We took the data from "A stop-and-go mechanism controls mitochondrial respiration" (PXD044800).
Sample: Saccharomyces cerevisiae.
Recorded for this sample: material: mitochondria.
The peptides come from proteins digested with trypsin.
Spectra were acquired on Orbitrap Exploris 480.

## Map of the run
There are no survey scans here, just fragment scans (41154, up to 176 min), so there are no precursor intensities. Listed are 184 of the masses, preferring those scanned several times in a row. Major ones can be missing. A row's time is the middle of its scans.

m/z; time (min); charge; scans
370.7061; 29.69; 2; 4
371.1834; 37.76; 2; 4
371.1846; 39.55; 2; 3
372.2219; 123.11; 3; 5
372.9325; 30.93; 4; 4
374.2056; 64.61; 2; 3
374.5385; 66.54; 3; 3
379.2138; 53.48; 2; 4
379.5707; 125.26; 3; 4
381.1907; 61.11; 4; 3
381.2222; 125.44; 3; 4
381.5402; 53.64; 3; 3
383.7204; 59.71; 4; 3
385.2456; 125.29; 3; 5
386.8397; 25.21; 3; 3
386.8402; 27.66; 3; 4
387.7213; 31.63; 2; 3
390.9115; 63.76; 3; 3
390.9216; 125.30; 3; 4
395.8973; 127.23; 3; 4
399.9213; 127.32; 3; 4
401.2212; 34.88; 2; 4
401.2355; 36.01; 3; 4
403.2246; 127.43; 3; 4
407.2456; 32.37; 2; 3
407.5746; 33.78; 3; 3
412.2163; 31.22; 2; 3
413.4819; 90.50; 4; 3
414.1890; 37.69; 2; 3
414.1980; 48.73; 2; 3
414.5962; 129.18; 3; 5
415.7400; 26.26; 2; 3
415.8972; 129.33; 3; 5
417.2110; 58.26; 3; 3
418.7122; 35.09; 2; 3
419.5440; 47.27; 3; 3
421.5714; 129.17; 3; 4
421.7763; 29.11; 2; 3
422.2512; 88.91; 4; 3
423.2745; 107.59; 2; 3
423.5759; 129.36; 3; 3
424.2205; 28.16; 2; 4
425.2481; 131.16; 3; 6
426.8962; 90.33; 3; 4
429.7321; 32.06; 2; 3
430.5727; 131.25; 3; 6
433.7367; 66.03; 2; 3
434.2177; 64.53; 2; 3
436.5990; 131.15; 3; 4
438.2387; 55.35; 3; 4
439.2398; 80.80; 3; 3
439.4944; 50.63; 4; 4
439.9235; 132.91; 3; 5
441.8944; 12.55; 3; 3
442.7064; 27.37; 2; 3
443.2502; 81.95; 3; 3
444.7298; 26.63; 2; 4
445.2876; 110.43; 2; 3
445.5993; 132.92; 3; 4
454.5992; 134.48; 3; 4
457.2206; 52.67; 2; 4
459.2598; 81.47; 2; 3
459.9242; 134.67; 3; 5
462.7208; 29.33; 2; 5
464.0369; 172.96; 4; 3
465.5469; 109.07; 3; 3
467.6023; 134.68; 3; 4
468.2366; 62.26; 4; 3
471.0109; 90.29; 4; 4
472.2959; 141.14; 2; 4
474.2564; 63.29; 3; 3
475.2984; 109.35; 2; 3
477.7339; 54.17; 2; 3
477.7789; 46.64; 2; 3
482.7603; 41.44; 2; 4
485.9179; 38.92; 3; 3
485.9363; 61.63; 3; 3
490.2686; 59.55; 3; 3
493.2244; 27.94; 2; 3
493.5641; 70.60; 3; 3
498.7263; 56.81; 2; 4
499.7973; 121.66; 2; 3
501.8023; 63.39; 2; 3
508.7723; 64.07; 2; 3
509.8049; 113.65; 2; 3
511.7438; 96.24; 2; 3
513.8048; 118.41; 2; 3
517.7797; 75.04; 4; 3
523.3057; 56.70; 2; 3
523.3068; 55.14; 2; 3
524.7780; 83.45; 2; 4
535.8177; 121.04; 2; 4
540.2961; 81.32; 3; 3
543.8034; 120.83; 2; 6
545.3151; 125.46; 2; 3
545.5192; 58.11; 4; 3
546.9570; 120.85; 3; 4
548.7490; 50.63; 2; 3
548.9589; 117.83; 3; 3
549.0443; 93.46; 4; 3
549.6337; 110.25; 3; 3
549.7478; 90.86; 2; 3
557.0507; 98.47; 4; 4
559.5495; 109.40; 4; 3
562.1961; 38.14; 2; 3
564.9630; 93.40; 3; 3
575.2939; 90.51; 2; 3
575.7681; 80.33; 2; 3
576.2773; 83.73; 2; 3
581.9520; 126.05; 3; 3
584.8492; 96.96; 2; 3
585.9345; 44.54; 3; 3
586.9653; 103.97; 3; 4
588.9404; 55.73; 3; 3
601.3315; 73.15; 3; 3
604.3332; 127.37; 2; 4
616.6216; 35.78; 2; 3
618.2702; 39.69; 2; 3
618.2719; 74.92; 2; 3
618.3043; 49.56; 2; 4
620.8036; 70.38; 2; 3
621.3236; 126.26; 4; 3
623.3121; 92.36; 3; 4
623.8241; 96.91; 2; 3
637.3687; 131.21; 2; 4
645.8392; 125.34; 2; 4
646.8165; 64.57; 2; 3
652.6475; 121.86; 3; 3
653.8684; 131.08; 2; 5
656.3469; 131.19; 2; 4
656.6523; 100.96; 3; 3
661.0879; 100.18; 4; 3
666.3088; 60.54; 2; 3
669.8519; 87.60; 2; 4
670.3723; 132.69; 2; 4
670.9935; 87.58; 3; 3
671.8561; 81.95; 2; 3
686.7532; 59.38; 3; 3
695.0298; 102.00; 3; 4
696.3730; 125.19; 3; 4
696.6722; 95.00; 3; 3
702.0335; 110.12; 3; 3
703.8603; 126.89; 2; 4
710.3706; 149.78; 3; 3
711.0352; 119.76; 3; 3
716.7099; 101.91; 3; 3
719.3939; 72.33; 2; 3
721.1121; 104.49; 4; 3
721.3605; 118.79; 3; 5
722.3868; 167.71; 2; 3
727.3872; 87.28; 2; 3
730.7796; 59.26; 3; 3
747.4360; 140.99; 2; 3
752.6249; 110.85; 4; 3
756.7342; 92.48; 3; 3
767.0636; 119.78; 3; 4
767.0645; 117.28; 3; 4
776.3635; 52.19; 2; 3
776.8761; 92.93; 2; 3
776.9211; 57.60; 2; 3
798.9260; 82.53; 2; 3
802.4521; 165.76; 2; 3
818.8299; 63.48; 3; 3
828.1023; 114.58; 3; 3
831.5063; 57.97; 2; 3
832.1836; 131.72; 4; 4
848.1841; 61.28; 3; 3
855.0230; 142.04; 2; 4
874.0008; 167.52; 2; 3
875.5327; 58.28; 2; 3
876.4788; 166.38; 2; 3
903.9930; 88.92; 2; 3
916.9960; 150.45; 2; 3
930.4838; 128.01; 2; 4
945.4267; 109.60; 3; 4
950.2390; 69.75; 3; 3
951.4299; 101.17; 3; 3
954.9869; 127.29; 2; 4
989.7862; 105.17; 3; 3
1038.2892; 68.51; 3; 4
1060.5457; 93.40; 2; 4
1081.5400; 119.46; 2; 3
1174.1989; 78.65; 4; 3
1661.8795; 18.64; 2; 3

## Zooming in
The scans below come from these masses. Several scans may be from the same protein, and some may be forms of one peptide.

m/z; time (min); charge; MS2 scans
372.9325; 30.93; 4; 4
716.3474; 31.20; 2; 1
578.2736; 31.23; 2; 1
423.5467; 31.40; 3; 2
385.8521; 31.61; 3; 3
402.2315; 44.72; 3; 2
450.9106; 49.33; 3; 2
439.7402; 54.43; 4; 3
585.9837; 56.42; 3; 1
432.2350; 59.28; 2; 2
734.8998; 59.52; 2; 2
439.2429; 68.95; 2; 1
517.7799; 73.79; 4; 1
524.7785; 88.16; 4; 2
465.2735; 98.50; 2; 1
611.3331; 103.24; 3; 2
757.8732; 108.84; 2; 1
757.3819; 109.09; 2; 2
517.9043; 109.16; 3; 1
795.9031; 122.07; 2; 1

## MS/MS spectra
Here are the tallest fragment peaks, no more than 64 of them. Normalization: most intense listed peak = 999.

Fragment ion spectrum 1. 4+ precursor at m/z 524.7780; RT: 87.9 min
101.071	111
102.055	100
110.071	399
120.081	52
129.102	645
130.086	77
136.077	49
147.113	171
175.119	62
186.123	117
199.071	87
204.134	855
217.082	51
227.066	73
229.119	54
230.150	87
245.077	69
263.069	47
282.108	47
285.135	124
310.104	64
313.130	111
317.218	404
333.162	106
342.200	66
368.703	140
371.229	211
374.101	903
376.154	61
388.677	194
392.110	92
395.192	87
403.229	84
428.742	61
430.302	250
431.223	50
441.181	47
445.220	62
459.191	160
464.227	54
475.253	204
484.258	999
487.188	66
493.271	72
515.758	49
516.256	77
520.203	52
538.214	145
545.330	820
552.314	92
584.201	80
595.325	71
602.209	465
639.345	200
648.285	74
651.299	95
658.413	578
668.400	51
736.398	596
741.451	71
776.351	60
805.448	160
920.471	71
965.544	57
First choice: [Formyl]-FHPTHQIIETKPSTLYR
Confidence: tentative
Not ruled out: FHPT[Formyl]HQIIETKPSTLYR (speculative)
Localization is not certain.
Protein: Small ribosomal subunit protein bS1m (MRP51, Q02950), if the peptide is right
Identified fragments for the first candidate: 736.398 is y6, 110.071 is imm H, 639.345 is y5, 388.677 is b6++, 368.703 is y6++, 285.135 is a2, 313.130 is b2, 101.071 is imm Q, 102.055 is imm E, 552.314 is y4, 403.229 is y10+++, 648.285 is b5, 595.325 is y15+++, 175.119 is y1, 445.220 is b7++, 776.351 is b6, 965.544 is y8, 464.227 is internal PTHQ, 120.081 is imm F, 136.077 is imm Y

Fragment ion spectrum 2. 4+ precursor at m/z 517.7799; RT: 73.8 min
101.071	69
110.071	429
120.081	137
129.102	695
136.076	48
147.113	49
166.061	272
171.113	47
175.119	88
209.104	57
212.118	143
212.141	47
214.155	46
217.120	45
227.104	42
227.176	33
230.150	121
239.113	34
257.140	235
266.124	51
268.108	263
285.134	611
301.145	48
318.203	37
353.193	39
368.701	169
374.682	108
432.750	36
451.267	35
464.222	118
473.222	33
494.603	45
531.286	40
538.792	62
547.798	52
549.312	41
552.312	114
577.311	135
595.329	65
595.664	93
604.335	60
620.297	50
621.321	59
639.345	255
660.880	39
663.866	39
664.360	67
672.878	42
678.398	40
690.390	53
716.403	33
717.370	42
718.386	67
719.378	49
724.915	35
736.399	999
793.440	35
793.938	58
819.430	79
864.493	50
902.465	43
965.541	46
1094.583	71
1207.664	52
First choice: FHPTHQIIETKPSTLYR
Confidence: firm
Protein: Small ribosomal subunit protein bS1m (MRP51, Q02950)
Identified fragments: 736.399 is y6, 285.134 is b2, 110.071 is imm H, 639.345 is y5, 257.140 is a2, 368.701 is y6++, 120.081 is imm F, 577.311 is internal PTHQI, 230.150 is internal TK, 464.222 is internal PTHQ, 552.312 is y4, 374.682 is b6++, 595.664 is y15+++ 13C, 175.119 is y1, 1094.583 is y9, 101.071 is imm Q, 718.386 is y6-H2O, 595.329 is y15+++, 538.792 is y9-H2O++, 604.335 is y10++, 793.938 is y13++ 13C, 690.390 is internal PTHQII, 547.798 is y9++, 1207.664 is y10, 266.124 is internal HQ, 864.493 is y7, 620.297 is b5, 719.378 is y6-NH3, 136.076 is imm Y, 212.141 is internal TK-H2O, 965.541 is y8, 660.880 is y11++, 432.750 is y7++, 724.915 is y12++, 451.267 is y3, 793.440 is y13++, 239.113 is internal TH, 473.222 is internal HPTH, 716.403 is y12-NH3++, 227.176 is internal II

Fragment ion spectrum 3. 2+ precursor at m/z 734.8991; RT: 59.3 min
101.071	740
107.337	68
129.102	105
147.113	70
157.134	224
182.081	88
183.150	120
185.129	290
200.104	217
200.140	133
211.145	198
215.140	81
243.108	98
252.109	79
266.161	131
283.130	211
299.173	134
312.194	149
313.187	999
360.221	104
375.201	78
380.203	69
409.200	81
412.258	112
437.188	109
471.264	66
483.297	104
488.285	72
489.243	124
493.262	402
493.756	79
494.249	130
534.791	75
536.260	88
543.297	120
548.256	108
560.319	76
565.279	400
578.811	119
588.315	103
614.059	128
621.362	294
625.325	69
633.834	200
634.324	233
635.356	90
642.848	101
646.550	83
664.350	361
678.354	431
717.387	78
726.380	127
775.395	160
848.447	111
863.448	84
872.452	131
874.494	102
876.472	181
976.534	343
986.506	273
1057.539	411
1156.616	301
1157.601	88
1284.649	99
First choice: IAQVANNHKPLTY
Confidence: firm
Protein: Small ribosomal subunit protein bS1m (MRP51, Q02950)
Identified fragments: 313.187 is b3, 101.071 is imm Q, 678.354 is y12++, 1057.539 is y9, 493.262 is y4, 976.534 is b9, 1156.616 is y10, 621.362 is y5, 185.129 is b2, 986.506 is y8, 634.324 is y11-NH3++, 157.134 is a2, 200.104 is internal AQ, 283.130 is y2, 633.834 is y11-H2O++, 211.145 is internal PL, 312.194 is internal PLT, 299.173 is internal AQV, 872.452 is y7, 266.161 is internal HK, 494.249 is internal NNHK, 726.380 is p-NH3++, 183.150 is internal PL-CO, 578.811 is y10++, 412.258 is b4, 848.447 is b8, 437.188 is internal ANNH, 483.297 is b5, 642.848 is y11++, 1284.649 is y11, 635.356 is b12-H2O++, 182.081 is y1, 215.140 is internal LT, 252.109 is internal NH, 493.756 is y8++, 380.203 is internal NHK

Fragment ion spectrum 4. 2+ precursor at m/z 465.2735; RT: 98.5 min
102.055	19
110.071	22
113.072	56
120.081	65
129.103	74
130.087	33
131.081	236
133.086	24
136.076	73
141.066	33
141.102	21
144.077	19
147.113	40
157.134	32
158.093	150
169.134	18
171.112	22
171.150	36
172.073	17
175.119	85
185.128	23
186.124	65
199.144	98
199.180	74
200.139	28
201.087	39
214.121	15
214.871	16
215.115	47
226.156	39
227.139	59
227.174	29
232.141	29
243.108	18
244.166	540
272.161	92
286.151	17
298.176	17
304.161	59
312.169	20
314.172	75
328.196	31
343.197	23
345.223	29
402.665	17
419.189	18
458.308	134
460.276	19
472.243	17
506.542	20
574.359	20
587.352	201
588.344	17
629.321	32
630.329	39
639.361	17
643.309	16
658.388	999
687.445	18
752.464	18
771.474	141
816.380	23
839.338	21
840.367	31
First choice: [Carbamidomethyl]-TLAELLGR
Confidence: good
Protein: Small ribosomal subunit protein bS1m (MRP51, Q02950)
Identified fragments: 658.388 is y6, 244.166 is a2, 131.081 is a1, 587.352 is y5, 158.093 is y1-NH3, 771.474 is y7, 458.308 is y4, 272.161 is b2, 175.119 is y1, 314.172 is internal LAE, 199.180 is internal LL-CO, 215.115 is y2-NH3, 201.087 is internal AE, 157.134 is internal LA-CO, 328.196 is y3-NH3, 232.141 is y2, 345.223 is y3, 227.174 is internal LL, 343.197 is b3, 185.128 is internal LA, 171.112 is internal LG, 102.055 is imm E, 472.243 is b4

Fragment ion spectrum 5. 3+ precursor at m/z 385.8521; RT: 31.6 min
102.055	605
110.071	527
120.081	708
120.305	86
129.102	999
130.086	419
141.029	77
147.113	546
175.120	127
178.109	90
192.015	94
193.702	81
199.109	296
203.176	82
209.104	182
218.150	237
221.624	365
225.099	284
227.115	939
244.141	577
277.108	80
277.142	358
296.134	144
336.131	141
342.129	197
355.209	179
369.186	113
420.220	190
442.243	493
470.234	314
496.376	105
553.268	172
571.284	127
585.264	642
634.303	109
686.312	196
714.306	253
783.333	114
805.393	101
First choice: SRPEDESHAK
Confidence: firm
Protein: Small ribosomal subunit protein bS1m (MRP51, Q02950)
Identified fragments: 129.102 is y1-H2O, 227.115 is b2-NH3, 585.264 is b5, 102.055 is imm E, 244.141 is b2, 147.113 is y1, 110.071 is imm H, 442.243 is y4, 130.086 is y1-NH3, 221.624 is y4++, 277.142 is y5-H2O++, 470.234 is b4, 225.099 is internal SH, 714.306 is b6, 218.150 is y2, 342.129 is internal PED, 686.312 is y6, 209.104 is internal HA, 355.209 is y3, 553.268 is y5-H2O, 296.134 is internal SHA, 571.284 is y5, 783.333 is b7-H2O, 178.109 is y3++

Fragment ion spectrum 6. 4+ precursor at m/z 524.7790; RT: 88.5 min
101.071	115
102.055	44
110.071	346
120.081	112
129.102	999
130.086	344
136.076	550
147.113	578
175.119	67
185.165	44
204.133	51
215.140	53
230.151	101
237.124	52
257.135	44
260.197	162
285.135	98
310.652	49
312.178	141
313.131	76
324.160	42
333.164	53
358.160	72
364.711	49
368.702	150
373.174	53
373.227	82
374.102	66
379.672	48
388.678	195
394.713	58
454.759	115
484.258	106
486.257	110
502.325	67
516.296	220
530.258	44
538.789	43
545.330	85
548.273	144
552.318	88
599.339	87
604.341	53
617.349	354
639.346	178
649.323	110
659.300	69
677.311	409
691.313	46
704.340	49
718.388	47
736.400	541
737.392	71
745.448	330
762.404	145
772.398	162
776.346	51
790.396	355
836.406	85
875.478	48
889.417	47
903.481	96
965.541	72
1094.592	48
Relative to scan 2, the neutral mass is about 28.00 Da heavier. Recurring here: scan 2's y1, y4, y5, y6, y6++, y8, y9 and y10++. Moved by the same mass, divided by the ion's charge: that scan's b2 to 313.131, b6++ to 388.678.
First choice: [Formyl]-FHPTHQIIETKPSTLYR
Confidence: tentative
Not ruled out: FHPT[Formyl]HQIIETKPSTLYR (speculative)
Localization is not certain.
Protein: Small ribosomal subunit protein bS1m (MRP51, Q02950), if the peptide is right
Identified fragments for the first candidate: 136.076 is imm Y, 736.400 is y6, 110.071 is imm H, 388.678 is b6++, 639.346 is y5, 368.702 is y6++, 101.071 is imm Q, 120.081 is imm F, 285.135 is a2, 552.318 is y4, 313.131 is b2, 965.541 is y8, 175.119 is y1, 604.341 is y10++, 776.346 is b6, 1094.592 is y9, 379.672 is b6-H2O++, 889.417 is b7, 718.388 is y6-H2O, 102.055 is imm E, 538.789 is y9-H2O++

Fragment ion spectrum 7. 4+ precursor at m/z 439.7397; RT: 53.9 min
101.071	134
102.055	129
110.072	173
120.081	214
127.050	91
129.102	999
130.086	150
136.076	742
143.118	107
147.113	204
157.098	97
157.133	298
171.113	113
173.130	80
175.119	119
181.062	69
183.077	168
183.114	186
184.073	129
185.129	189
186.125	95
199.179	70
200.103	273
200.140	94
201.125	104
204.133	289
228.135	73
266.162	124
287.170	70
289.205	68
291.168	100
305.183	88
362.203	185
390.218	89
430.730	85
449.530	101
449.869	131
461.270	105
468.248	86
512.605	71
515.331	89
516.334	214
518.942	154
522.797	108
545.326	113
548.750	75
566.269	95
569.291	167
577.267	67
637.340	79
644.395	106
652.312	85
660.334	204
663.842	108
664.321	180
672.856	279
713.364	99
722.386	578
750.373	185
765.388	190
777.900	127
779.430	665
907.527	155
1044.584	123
Against scan 3, the neutral mass is about 287.15 Da heavier. Recurring here: scan 3's b2. Moved by the same mass, divided by the ion's charge: scan 3's y8++ to 637.340 (y11++ here), y10++ to 722.386 (y13++ here).
First choice: IAQVAN[Deamidated]NHKPLTYTGK
Confidence: tentative
Not ruled out: IAQVANN[Deamidated]HKPLTYTGK (tentative)
Localization is not certain.
Protein: Small ribosomal subunit protein bS1m (MRP51, Q02950)
Identified fragments for the first candidate: 129.102 is y1-H2O, 136.076 is imm Y, 779.430 is y7, 722.386 is y13++, 157.133 is a2, 204.133 is y2, 672.856 is y12++, 200.103 is internal AQ, 147.113 is y1, 185.129 is b2, 110.072 is imm H, 569.291 is y5, 907.527 is y8, 130.086 is y1-NH3, 101.071 is imm Q, 777.900 is y14-NH3++, 266.162 is internal HK, 1044.584 is y9, 171.113 is internal VA, 522.797 is y9++, 663.842 is y12-H2O++, 143.118 is internal VA-CO, 186.125 is y2-H2O, 200.140 is internal QV-CO, 390.218 is y7++, 305.183 is y3, 468.248 is y4, 637.340 is y11++, 228.135 is internal QV, 287.170 is y3-H2O

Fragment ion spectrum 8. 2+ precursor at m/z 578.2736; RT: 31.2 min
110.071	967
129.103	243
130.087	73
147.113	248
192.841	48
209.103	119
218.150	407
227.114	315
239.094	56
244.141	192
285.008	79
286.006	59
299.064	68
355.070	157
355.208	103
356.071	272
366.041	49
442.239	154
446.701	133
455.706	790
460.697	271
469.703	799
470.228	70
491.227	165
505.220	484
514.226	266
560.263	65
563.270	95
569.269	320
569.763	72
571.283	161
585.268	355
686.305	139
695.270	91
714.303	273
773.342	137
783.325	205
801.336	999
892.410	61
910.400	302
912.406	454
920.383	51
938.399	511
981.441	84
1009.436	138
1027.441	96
Same neutral mass as scan 5, at another charge and at about the same time. The peaks in common include scan 5's b5, b6, y1, y2, y3, y4, y5 and y6.
First choice: SRPEDESHAK
Confidence: firm
Protein: Small ribosomal subunit protein bS1m (MRP51, Q02950)
Identified fragments: 801.336 is b7, 110.071 is imm H, 469.703 is b8++, 938.399 is b8, 505.220 is b9++, 912.406 is y8, 218.150 is y2, 585.268 is b5, 569.269 is p-H2O++, 227.114 is b2-NH3, 910.400 is a8, 714.303 is b6, 460.697 is b8-H2O++, 147.113 is y1, 129.103 is y1-H2O, 783.325 is b7-H2O, 244.141 is b2, 571.283 is y5, 442.239 is y4, 686.305 is y6, 1009.436 is b9, 773.342 is a7, 209.103 is internal HA, 355.208 is y3, 981.441 is a9, 130.087 is y1-NH3, 569.763 is p-NH3++, 920.383 is b8-H2O

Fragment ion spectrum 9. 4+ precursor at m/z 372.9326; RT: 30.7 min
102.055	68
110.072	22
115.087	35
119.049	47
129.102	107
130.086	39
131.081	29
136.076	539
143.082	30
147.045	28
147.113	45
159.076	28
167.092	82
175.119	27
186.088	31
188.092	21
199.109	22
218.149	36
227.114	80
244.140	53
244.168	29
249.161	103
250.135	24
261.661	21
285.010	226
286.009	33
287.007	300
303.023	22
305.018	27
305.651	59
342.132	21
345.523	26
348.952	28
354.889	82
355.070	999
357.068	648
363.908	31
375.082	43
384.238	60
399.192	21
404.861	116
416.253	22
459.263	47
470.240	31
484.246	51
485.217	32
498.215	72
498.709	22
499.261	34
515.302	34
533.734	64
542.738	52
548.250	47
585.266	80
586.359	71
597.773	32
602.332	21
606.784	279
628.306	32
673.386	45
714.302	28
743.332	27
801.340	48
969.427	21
First choice: YISRPEDESH[Carbamidomethyl]AK
Confidence: fair
Protein: Small ribosomal subunit protein bS1m (MRP51, Q02950), if the peptide is right
Identified fragments: 136.076 is imm Y, 606.784 is y10++, 404.861 is y10+++, 129.102 is y1-H2O, 249.161 is a2, 167.092 is y4+++, 102.055 is imm E, 305.651 is y5-H2O++, 147.113 is y1, 130.086 is y1-NH3, 218.149 is y2, 499.261 is y4, 485.217 is y8++, 597.773 is y10-H2O++, 628.306 is y5, 743.332 is y6, 250.135 is y4++, 110.072 is imm H, 342.132 is internal PED, 969.427 is y8

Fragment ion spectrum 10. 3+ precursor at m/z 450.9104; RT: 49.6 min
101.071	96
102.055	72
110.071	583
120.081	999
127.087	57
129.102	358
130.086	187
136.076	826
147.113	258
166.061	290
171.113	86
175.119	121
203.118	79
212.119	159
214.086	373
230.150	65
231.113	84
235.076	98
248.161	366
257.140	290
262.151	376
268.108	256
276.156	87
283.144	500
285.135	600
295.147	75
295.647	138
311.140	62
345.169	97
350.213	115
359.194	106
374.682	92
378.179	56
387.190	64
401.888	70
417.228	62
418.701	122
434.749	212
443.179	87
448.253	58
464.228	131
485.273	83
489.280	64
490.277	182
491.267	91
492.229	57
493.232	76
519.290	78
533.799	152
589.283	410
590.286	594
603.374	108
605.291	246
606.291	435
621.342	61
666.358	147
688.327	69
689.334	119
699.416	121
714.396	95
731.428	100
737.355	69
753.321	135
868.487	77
Against scan 2, this peptide measures about 717.38 Da lighter. Shared peaks include that scan's b2 and b6++. Moved by the same mass, divided by the ion's charge: scan 2's y7 to 147.113 (y1 here), y8 to 248.161 (y2 here), y13++ to 434.749 (y7++ here).
First choice: FHPTHQIIETK
Confidence: firm
Protein: Small ribosomal subunit protein bS1m (MRP51, Q02950)
Identified fragments: 120.081 is imm F, 285.135 is b2, 110.071 is imm H, 248.161 is y2, 129.102 is y1-H2O, 257.140 is a2, 147.113 is y1, 434.749 is y7++, 130.086 is y1-NH3, 533.799 is y9++, 464.228 is internal PTHQ, 603.374 is y5, 359.194 is y3-H2O, 731.428 is y6, 101.071 is imm Q, 374.682 is b6++, 485.273 is y8++, 868.487 is y7, 102.055 is imm E, 401.888 is y10+++, 230.150 is y2-H2O

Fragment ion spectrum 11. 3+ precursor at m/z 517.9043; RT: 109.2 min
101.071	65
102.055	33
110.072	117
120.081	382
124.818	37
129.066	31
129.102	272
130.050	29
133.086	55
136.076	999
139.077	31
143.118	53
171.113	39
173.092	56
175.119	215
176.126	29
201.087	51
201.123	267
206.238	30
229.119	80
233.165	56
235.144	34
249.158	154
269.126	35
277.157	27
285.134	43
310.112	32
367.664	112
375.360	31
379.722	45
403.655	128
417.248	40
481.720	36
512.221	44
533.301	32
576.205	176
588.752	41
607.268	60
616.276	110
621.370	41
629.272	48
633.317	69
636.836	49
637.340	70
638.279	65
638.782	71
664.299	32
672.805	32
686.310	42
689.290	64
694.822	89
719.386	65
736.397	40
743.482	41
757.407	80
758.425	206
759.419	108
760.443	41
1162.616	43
First choice: YLVYNDLDTLER, carrying a calcium ion in place of two protons (+37.947 Da) at an undetermined site
Confidence: tentative
Protein: Small ribosomal subunit protein bS1m (MRP51, Q02950), if the peptide is right
Identified fragments: 136.076 is imm Y, 175.119 is y1, 249.158 is a2, 694.822 is y11++, 638.782 is y10++ 13C, 633.317 is y5, 638.279 is y10++, 629.272 is y10-H2O++, 512.221 is p-NH3+++, 686.310 is y11-NH3++, 588.752 is y9++, 417.248 is y3, 102.055 is imm E, 277.157 is b2

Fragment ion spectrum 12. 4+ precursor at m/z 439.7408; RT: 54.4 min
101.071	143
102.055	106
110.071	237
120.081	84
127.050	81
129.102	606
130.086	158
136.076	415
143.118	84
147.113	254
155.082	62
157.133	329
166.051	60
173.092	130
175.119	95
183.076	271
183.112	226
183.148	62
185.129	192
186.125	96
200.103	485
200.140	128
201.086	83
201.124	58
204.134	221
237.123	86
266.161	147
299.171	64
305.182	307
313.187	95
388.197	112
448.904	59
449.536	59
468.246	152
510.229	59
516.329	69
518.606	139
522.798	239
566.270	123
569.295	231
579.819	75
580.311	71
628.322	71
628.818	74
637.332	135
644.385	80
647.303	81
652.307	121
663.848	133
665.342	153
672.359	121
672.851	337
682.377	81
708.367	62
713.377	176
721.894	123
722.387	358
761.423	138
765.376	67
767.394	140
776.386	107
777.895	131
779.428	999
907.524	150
Relative to scan 3, this peptide measures about 287.15 Da heavier. The peaks in common include that scan's b2 and b3. Moved by the same mass, divided by the ion's charge: scan 3's y8++ to 637.332 (y11++ here), y10++ to 722.387 (y13++ here).
First choice: IAQVAN[Deamidated]NHKPLTYTGK
Confidence: tentative
Not ruled out: IAQVANN[Deamidated]HKPLTYTGK (speculative)
Localization is not certain.
Protein: Small ribosomal subunit protein bS1m (MRP51, Q02950)
Identified fragments for the first candidate: 779.428 is y7, 129.102 is y1-H2O, 200.103 is internal AQ, 136.076 is imm Y, 722.387 is y13++, 672.851 is y12++, 157.133 is a2, 305.182 is y3, 147.113 is y1, 522.798 is y9++, 110.071 is imm H, 569.295 is y5, 204.134 is y2, 185.129 is b2, 713.377 is y13-H2O++, 130.086 is y1-NH3, 468.246 is y4, 907.524 is y8, 266.161 is internal HK, 101.071 is imm Q, 761.423 is y7-H2O, 637.332 is y11++, 663.848 is y12-H2O++, 777.895 is y14-NH3++, 186.125 is y2-H2O, 313.187 is b3, 682.377 is y6, 579.819 is y10++, 628.818 is y11-NH3++, 628.322 is y11-H2O++, 580.311 is b6-H2O, 299.171 is internal AQV, 448.904 is y12+++

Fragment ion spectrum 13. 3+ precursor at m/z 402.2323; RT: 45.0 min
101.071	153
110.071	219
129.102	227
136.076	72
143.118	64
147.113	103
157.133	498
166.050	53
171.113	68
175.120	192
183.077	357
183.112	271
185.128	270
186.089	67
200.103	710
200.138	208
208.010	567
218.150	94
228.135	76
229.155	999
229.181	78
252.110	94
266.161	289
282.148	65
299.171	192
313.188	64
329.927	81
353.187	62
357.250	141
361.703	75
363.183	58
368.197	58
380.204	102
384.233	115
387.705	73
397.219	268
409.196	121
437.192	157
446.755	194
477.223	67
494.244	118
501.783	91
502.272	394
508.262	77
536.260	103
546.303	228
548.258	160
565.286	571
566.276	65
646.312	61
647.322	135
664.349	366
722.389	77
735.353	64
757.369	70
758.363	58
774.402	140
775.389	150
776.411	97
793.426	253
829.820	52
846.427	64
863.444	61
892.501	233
Against scan 3, this peptide measures about 264.11 Da lighter. The peaks in common include that scan's b2 and b3. Shifted by that mass, divided by the ion's charge: that scan's y4 to 229.155 (y2 here), y5 to 357.250 (y3 here), y8 to 722.389 (y6 here), y8++ to 361.703 (y6++ here), y9 to 793.426 (y7 here).
First choice: IAQVANNHKPL
Confidence: firm
Protein: Small ribosomal subunit protein bS1m (MRP51, Q02950)
Identified fragments: 229.155 is y2, 157.133 is a2, 502.272 is y9-NH3++, 185.128 is b2, 397.219 is y7++, 793.426 is y7, 892.501 is y8, 546.303 is y10++, 110.071 is imm H, 446.755 is y8++, 299.171 is internal AQV, 437.192 is internal ANNH, 101.071 is imm Q, 357.250 is y3, 494.244 is internal NNHK, 380.204 is internal NHK, 776.411 is y7-NH3, 722.389 is y6, 361.703 is y6++, 313.188 is b3, 353.187 is y6-NH3++

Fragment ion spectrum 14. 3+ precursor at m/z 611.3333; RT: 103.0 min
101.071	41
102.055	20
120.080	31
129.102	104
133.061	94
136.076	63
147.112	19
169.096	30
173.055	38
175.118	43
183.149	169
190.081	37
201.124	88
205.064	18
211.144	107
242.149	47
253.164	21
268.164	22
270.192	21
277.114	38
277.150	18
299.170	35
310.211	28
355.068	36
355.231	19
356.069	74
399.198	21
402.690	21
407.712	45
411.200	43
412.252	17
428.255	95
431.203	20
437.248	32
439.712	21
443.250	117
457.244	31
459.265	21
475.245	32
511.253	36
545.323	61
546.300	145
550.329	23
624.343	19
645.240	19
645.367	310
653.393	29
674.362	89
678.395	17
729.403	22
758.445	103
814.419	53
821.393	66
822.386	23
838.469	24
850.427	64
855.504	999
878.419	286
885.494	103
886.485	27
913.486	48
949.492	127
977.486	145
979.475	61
First choice: LRFQEM[Oxidation]GVPIVSNIGR
Confidence: firm
Protein: Small ribosomal subunit protein bS1m (MRP51, Q02950)
Identified fragments: 855.504 is y8, 645.367 is y6, 878.419 is b7, 183.149 is internal PI-CO, 977.486 is b8, 546.300 is y5, 949.492 is a8, 211.144 is internal PI, 758.445 is y7, 428.255 is y8++, 674.362 is b5, 821.393 is b6, 850.427 is a7, 545.323 is b4, 814.419 is b7-CH4SO, 913.486 is b8-CH4SO, 411.200 is b6++, 175.118 is y1, 101.071 is imm Q, 120.080 is imm F, 310.211 is internal VPI, 838.469 is y8-NH3, 402.690 is b6-NH3++, 459.265 is y4, 270.192 is b2, 253.164 is b2-NH3, 439.712 is b7++, 431.203 is b7-NH3++, 102.055 is imm E, 205.064 is internal M[Oxidation]G

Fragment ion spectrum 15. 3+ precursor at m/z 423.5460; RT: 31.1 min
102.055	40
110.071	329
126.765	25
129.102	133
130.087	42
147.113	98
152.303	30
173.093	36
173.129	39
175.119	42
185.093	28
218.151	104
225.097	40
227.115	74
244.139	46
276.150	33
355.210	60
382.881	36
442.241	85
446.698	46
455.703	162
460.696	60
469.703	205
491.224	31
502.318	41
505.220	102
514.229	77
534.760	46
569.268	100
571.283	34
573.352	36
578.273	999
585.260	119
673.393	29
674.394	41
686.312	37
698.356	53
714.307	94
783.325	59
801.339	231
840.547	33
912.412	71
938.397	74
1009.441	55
Compared with scan 5, the neutral mass is about 113.08 Da heavier. The peaks in common include that scan's y1, y2, y3, y4, y5 and y6. Moved by the same mass: that scan's b5 to 698.356 (b6 here).
First choice: ISRPEDESHAK
Confidence: firm
Protein: Small ribosomal subunit protein bS1m (MRP51, Q02950)
Identified fragments: 578.273 is y10++, 110.071 is imm H, 129.102 is y1-H2O, 218.151 is y2, 569.268 is y10-H2O++, 147.113 is y1, 442.241 is y4, 912.412 is y8, 355.210 is y3, 698.356 is b6, 244.139 is internal SR, 534.760 is y9++, 130.087 is y1-NH3, 102.055 is imm E, 225.097 is internal SH, 173.129 is a2, 686.312 is y6, 571.283 is y5

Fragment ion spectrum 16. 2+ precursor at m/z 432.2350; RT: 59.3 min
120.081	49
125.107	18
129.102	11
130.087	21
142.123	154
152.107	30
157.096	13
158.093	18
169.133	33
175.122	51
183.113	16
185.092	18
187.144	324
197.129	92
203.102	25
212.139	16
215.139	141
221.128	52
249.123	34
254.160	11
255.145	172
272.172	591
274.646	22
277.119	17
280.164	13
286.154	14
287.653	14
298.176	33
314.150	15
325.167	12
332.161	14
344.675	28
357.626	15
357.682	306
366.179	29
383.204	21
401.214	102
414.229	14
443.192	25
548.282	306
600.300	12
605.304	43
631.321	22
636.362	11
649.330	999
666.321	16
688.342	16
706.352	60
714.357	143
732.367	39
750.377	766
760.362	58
First choice: ITTFEPR
Confidence: firm
Protein: Small ribosomal subunit protein bS1m (MRP51, Q02950)
Identified fragments: 649.330 is y5, 750.377 is y6, 272.172 is y2, 187.144 is a2, 548.282 is y4, 255.145 is y2-NH3, 215.139 is b2, 401.214 is y3, 197.129 is b2-H2O, 221.128 is internal TF-CO, 175.122 is y1, 120.081 is imm F, 732.367 is y6-H2O, 249.123 is internal TF, 298.176 is b3-H2O, 203.102 is internal TT, 631.321 is y5-H2O, 274.646 is y4++, 383.204 is y3-H2O, 185.092 is internal TT-H2O, 158.093 is y1-NH3, 277.119 is internal FE, 325.167 is y5++, 254.160 is y2-H2O

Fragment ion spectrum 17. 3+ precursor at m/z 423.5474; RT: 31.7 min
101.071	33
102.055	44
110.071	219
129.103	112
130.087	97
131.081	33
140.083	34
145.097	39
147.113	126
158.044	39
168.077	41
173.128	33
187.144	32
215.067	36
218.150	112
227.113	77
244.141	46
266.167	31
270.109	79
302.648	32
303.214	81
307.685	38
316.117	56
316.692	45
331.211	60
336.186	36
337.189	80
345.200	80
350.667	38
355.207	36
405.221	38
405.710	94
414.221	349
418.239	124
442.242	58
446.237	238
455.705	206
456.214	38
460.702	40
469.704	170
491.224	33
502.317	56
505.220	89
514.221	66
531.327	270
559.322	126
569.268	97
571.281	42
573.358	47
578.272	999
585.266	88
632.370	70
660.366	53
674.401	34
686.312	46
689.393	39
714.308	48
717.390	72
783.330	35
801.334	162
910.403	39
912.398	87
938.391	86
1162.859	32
The same precursor as scan 15. Recurring here: that scan's y1, y2, y3, y4, y5, y6, y8 and y10++.
First choice: ISRPEDESHAK
Confidence: firm
Protein: Small ribosomal subunit protein bS1m (MRP51, Q02950)
Identified fragments: 578.272 is y10++, 110.071 is imm H, 147.113 is y1, 218.150 is y2, 129.103 is y1-H2O, 130.087 is y1-NH3, 569.268 is y10-H2O++, 912.398 is y8, 442.242 is y4, 686.312 is y6, 102.055 is imm E, 571.281 is y5, 355.207 is y3, 173.128 is a2

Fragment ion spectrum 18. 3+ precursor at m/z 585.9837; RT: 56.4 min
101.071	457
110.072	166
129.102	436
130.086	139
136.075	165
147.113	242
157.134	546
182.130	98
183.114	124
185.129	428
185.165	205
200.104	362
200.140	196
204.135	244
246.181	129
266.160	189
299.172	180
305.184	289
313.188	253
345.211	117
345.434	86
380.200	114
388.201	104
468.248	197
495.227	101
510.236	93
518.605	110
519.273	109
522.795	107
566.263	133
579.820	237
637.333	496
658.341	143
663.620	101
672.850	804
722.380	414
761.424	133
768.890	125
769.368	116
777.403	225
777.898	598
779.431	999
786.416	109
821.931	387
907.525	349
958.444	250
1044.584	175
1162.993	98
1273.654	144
Compared with scan 3, the neutral mass is about 287.15 Da heavier. Shared peaks include that scan's b2 and b3. Moved by the same mass, divided by the ion's charge: that scan's y8 to 1273.654 (y11 here), y8++ to 637.333 (y11++ here), y10++ to 722.380 (y13++ here), y11++ to 786.416 (y14++ here), y12++ to 821.931 (y15++ here).
First choice: IAQVAN[Deamidated]NHKPLTYTGK
Confidence: good
Not ruled out: IAQVANN[Deamidated]HKPLTYTGK (speculative)
Localization is not certain.
Protein: Small ribosomal subunit protein bS1m (MRP51, Q02950)
Identified fragments for the first candidate: 779.431 is y7, 672.850 is y12++, 777.898 is y14-NH3++, 157.134 is a2, 637.333 is y11++, 101.071 is imm Q, 129.102 is y1-H2O, 185.129 is b2, 722.380 is y13++, 821.931 is y15++, 200.104 is internal AQ, 907.525 is y8, 305.184 is y3, 313.188 is b3, 204.135 is y2, 147.113 is y1, 579.820 is y10++, 777.403 is y14-H2O++, 468.248 is y4, 266.160 is internal HK, 299.172 is internal AQV, 1044.584 is y9, 110.072 is imm H, 136.075 is imm Y, 1273.654 is y11, 130.086 is y1-NH3, 761.424 is y7-H2O, 786.416 is y14++, 522.795 is y9++

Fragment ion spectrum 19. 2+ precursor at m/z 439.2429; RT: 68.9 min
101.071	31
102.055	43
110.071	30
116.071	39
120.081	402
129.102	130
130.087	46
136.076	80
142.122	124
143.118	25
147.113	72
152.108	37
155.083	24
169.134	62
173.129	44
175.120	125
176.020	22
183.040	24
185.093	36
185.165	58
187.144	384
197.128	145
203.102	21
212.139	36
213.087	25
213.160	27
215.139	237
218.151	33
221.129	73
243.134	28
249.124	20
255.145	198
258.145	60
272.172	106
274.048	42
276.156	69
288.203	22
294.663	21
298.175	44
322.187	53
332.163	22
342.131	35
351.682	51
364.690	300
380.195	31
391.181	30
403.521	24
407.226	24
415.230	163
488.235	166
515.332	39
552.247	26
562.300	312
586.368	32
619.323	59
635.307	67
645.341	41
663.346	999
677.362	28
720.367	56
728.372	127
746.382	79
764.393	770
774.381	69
Against scan 16, this peptide measures about 14.02 Da heavier. The peaks in common include that scan's b2, y1 and y2. Shifted by that mass: that scan's y3 to 415.230, y4 to 562.300, y5 to 663.346, y6 to 764.393.
First choice: ITTFE[Methyl]PR
Confidence: good
Protein: Small ribosomal subunit protein bS1m (MRP51, Q02950)
Identified fragments: 663.346 is y5, 764.393 is y6, 120.081 is imm F, 187.144 is a2, 562.300 is y4, 215.139 is b2, 255.145 is y2-NH3, 415.230 is y3, 197.128 is b2-H2O, 175.120 is y1, 272.172 is y2, 746.382 is y6-H2O, 221.129 is internal TF-CO, 298.175 is b3-H2O, 645.341 is y5-H2O, 185.093 is internal TT-H2O, 203.102 is internal TT, 249.124 is internal TF

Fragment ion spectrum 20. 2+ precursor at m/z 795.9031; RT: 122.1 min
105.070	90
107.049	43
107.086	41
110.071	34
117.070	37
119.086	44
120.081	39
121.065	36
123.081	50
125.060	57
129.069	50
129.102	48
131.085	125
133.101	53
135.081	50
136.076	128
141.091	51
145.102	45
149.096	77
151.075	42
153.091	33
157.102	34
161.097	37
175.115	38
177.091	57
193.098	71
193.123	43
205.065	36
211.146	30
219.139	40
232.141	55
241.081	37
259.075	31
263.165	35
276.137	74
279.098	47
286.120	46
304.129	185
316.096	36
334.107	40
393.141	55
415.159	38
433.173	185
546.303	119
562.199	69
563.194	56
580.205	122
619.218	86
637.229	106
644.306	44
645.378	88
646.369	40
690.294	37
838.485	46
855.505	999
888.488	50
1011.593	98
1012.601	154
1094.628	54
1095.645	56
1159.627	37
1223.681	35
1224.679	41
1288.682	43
Relative to scan 14, this peptide measures about 241.19 Da lighter. Shared peaks include scan 14's y5 and y8. Shifted by that mass: that scan's b4 to 304.129 (b2 here), b5 to 433.173 (b3 here), b6 to 580.205 (b4 here), b7 to 637.229 (b5 here).
First choice: [Formyl]-FQEM[Oxidation]GVPIVSNIGR
Confidence: good
Protein: Small ribosomal subunit protein bS1m (MRP51, Q02950)
Identified fragments: 855.505 is y8, 304.129 is b2, 433.173 is b3, 580.205 is b4, 546.303 is y5, 637.229 is b5, 1011.593 is y10, 619.218 is b5-H2O, 276.137 is a2, 562.199 is b4-H2O, 232.141 is y2, 1094.628 is y11-CH4SO, 838.485 is y8-NH3, 286.120 is b2-H2O, 1224.679 is y12-CH4SO 13C, 334.107 is internal EM[Oxidation]G, 120.081 is imm F, 415.159 is b3-H2O, 205.065 is internal M[Oxidation]G, 316.096 is internal EM[Oxidation]G-H2O, 1223.681 is y12-CH4SO, 211.146 is internal PI

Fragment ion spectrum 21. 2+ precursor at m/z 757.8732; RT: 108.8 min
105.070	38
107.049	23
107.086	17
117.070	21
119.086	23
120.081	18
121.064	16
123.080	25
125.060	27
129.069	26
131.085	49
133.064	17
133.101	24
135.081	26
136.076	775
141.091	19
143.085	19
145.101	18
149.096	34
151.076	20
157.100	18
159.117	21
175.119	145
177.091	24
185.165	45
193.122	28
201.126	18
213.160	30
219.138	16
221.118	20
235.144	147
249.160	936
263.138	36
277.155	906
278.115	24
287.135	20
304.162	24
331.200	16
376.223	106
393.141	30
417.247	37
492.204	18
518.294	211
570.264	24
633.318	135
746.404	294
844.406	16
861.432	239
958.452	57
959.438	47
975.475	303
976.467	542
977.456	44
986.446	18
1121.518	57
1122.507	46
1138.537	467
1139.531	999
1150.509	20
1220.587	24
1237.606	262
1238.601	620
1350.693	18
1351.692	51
First choice: YLVYN[Deamidated]DLDTLER
Confidence: firm
Protein: Small ribosomal subunit protein bS1m (MRP51, Q02950)
Identified fragments: 1139.531 is y9, 249.160 is a2, 277.155 is b2, 136.076 is imm Y, 1238.601 is y10, 976.467 is y8, 746.404 is y6, 861.432 is y7, 518.294 is y4, 235.144 is internal VY-CO, 175.119 is y1, 633.318 is y5, 376.223 is b3, 1121.518 is y9-H2O, 958.452 is y8-H2O, 959.438 is y8-NH3, 185.165 is internal LV-CO, 417.247 is y3, 263.138 is internal VY, 213.160 is internal LV, 570.264 is y9++, 1220.587 is y10-H2O, 304.162 is y2, 287.135 is y2-NH3, 844.406 is y7-NH3

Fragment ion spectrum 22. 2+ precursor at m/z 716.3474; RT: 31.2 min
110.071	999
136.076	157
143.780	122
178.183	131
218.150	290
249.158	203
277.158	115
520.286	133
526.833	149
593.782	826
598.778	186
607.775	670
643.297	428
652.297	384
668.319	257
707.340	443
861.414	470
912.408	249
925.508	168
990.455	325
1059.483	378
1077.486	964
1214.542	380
Relative to scan 15, the neutral mass is about 163.06 Da heavier. Recurring here: scan 15's y2 and y8. Shifted by that mass: scan 15's b6 to 861.414 (b7 here).
First choice: YISRPEDESHAK
Confidence: firm
Protein: Small ribosomal subunit protein bS1m (MRP51, Q02950)
Identified fragments: 110.071 is imm H, 1077.486 is b9, 607.775 is b10++, 861.414 is b7, 707.340 is p-H2O++, 643.297 is b11++, 1214.542 is b10, 1059.483 is b9-H2O, 990.455 is b8, 218.150 is y2, 912.408 is y8, 249.158 is a2, 598.778 is b10-H2O++, 136.076 is imm Y, 520.286 is b4, 277.158 is b2

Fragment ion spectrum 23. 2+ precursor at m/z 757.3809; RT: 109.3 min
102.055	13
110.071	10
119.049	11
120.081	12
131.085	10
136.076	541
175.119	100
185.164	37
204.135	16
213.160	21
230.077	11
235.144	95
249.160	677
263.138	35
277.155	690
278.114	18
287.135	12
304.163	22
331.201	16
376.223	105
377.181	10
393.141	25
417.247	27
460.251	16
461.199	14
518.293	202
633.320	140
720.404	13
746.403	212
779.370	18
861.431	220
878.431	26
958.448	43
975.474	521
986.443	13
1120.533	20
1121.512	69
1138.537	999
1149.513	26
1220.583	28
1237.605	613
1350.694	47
Compared with scan 21, the neutral mass is about 0.98 Da lighter. Recurring here: scan 21's b3, y1, y2, y3, y4, y5, y6 and y7. Shifted by that mass: scan 21's y8 to 975.474, y9 to 1138.537, y10 to 1237.605.
First choice: YLVYNDLDTLER
Confidence: firm
Protein: Small ribosomal subunit protein bS1m (MRP51, Q02950)
Identified fragments: 1138.537 is y9, 277.155 is b2, 249.160 is a2, 1237.605 is y10, 136.076 is imm Y, 975.474 is y8, 861.431 is y7, 746.403 is y6, 518.293 is y4, 633.320 is y5, 376.223 is b3, 175.119 is y1, 235.144 is internal VY-CO, 1121.512 is y9-NH3, 1350.694 is y11, 958.448 is y8-NH3, 185.164 is internal LV-CO, 263.138 is internal VY, 1220.583 is y10-NH3, 417.247 is y3, 393.141 is internal YND, 304.163 is y2, 213.160 is internal LV, 1120.533 is y9-H2O, 278.114 is internal YN, 102.055 is imm E, 287.135 is y2-NH3, 230.077 is internal ND, 377.181 is internal VYN

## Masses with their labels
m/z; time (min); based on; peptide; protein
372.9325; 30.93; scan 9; YISRPEDESH[Carbamidomethyl]AK (uncertain); MRP51, if the peptide is right
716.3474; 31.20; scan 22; YISRPEDESHAK; MRP51
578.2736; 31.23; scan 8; SRPEDESHAK; MRP51
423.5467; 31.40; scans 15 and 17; ISRPEDESHAK; MRP51
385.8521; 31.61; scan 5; SRPEDESHAK; MRP51
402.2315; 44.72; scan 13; IAQVANNHKPL; MRP51
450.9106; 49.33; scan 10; FHPTHQIIETK; MRP51
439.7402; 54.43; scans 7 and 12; IAQVAN[Deamidated]NHKPLTYTGK (site uncertain); MRP51
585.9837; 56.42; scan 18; IAQVAN[Deamidated]NHKPLTYTGK (site uncertain); MRP51
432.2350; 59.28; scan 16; ITTFEPR; MRP51
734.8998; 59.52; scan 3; IAQVANNHKPLTY; MRP51
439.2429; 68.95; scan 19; ITTFE[Methyl]PR; MRP51
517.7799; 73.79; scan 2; FHPTHQIIETKPSTLYR; MRP51
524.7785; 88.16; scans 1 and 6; [Formyl]-FHPTHQIIETKPSTLYR (uncertain); MRP51, if the peptide is right
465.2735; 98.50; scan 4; [Carbamidomethyl]-TLAELLGR; MRP51
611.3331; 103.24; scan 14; LRFQEM[Oxidation]GVPIVSNIGR; MRP51
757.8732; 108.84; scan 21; YLVYN[Deamidated]DLDTLER; MRP51
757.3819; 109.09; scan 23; YLVYNDLDTLER; MRP51
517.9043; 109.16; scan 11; YLVYNDLDTLER and a calcium ion in place of two protons (+37.947 Da), position not fixed by the fragments (uncertain); MRP51, if the peptide is right
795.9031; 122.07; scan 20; [Formyl]-FQEM[Oxidation]GVPIVSNIGR; MRP51

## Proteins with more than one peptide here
- Scans 2, 3, 4, 5, 7, 8, 10, 12, 13, 14, 15, 16, 17, 18, 19, 20, 21, 22 and 23: 13 peptides of Small ribosomal subunit protein bS1m (MRP51, Q02950). These scans cover residues 2-9, 12-27, 29-45, 62-80, 88-103 and 110-121 of its 344 residues. Scans 1, 6, 9 and 11 may belong here too.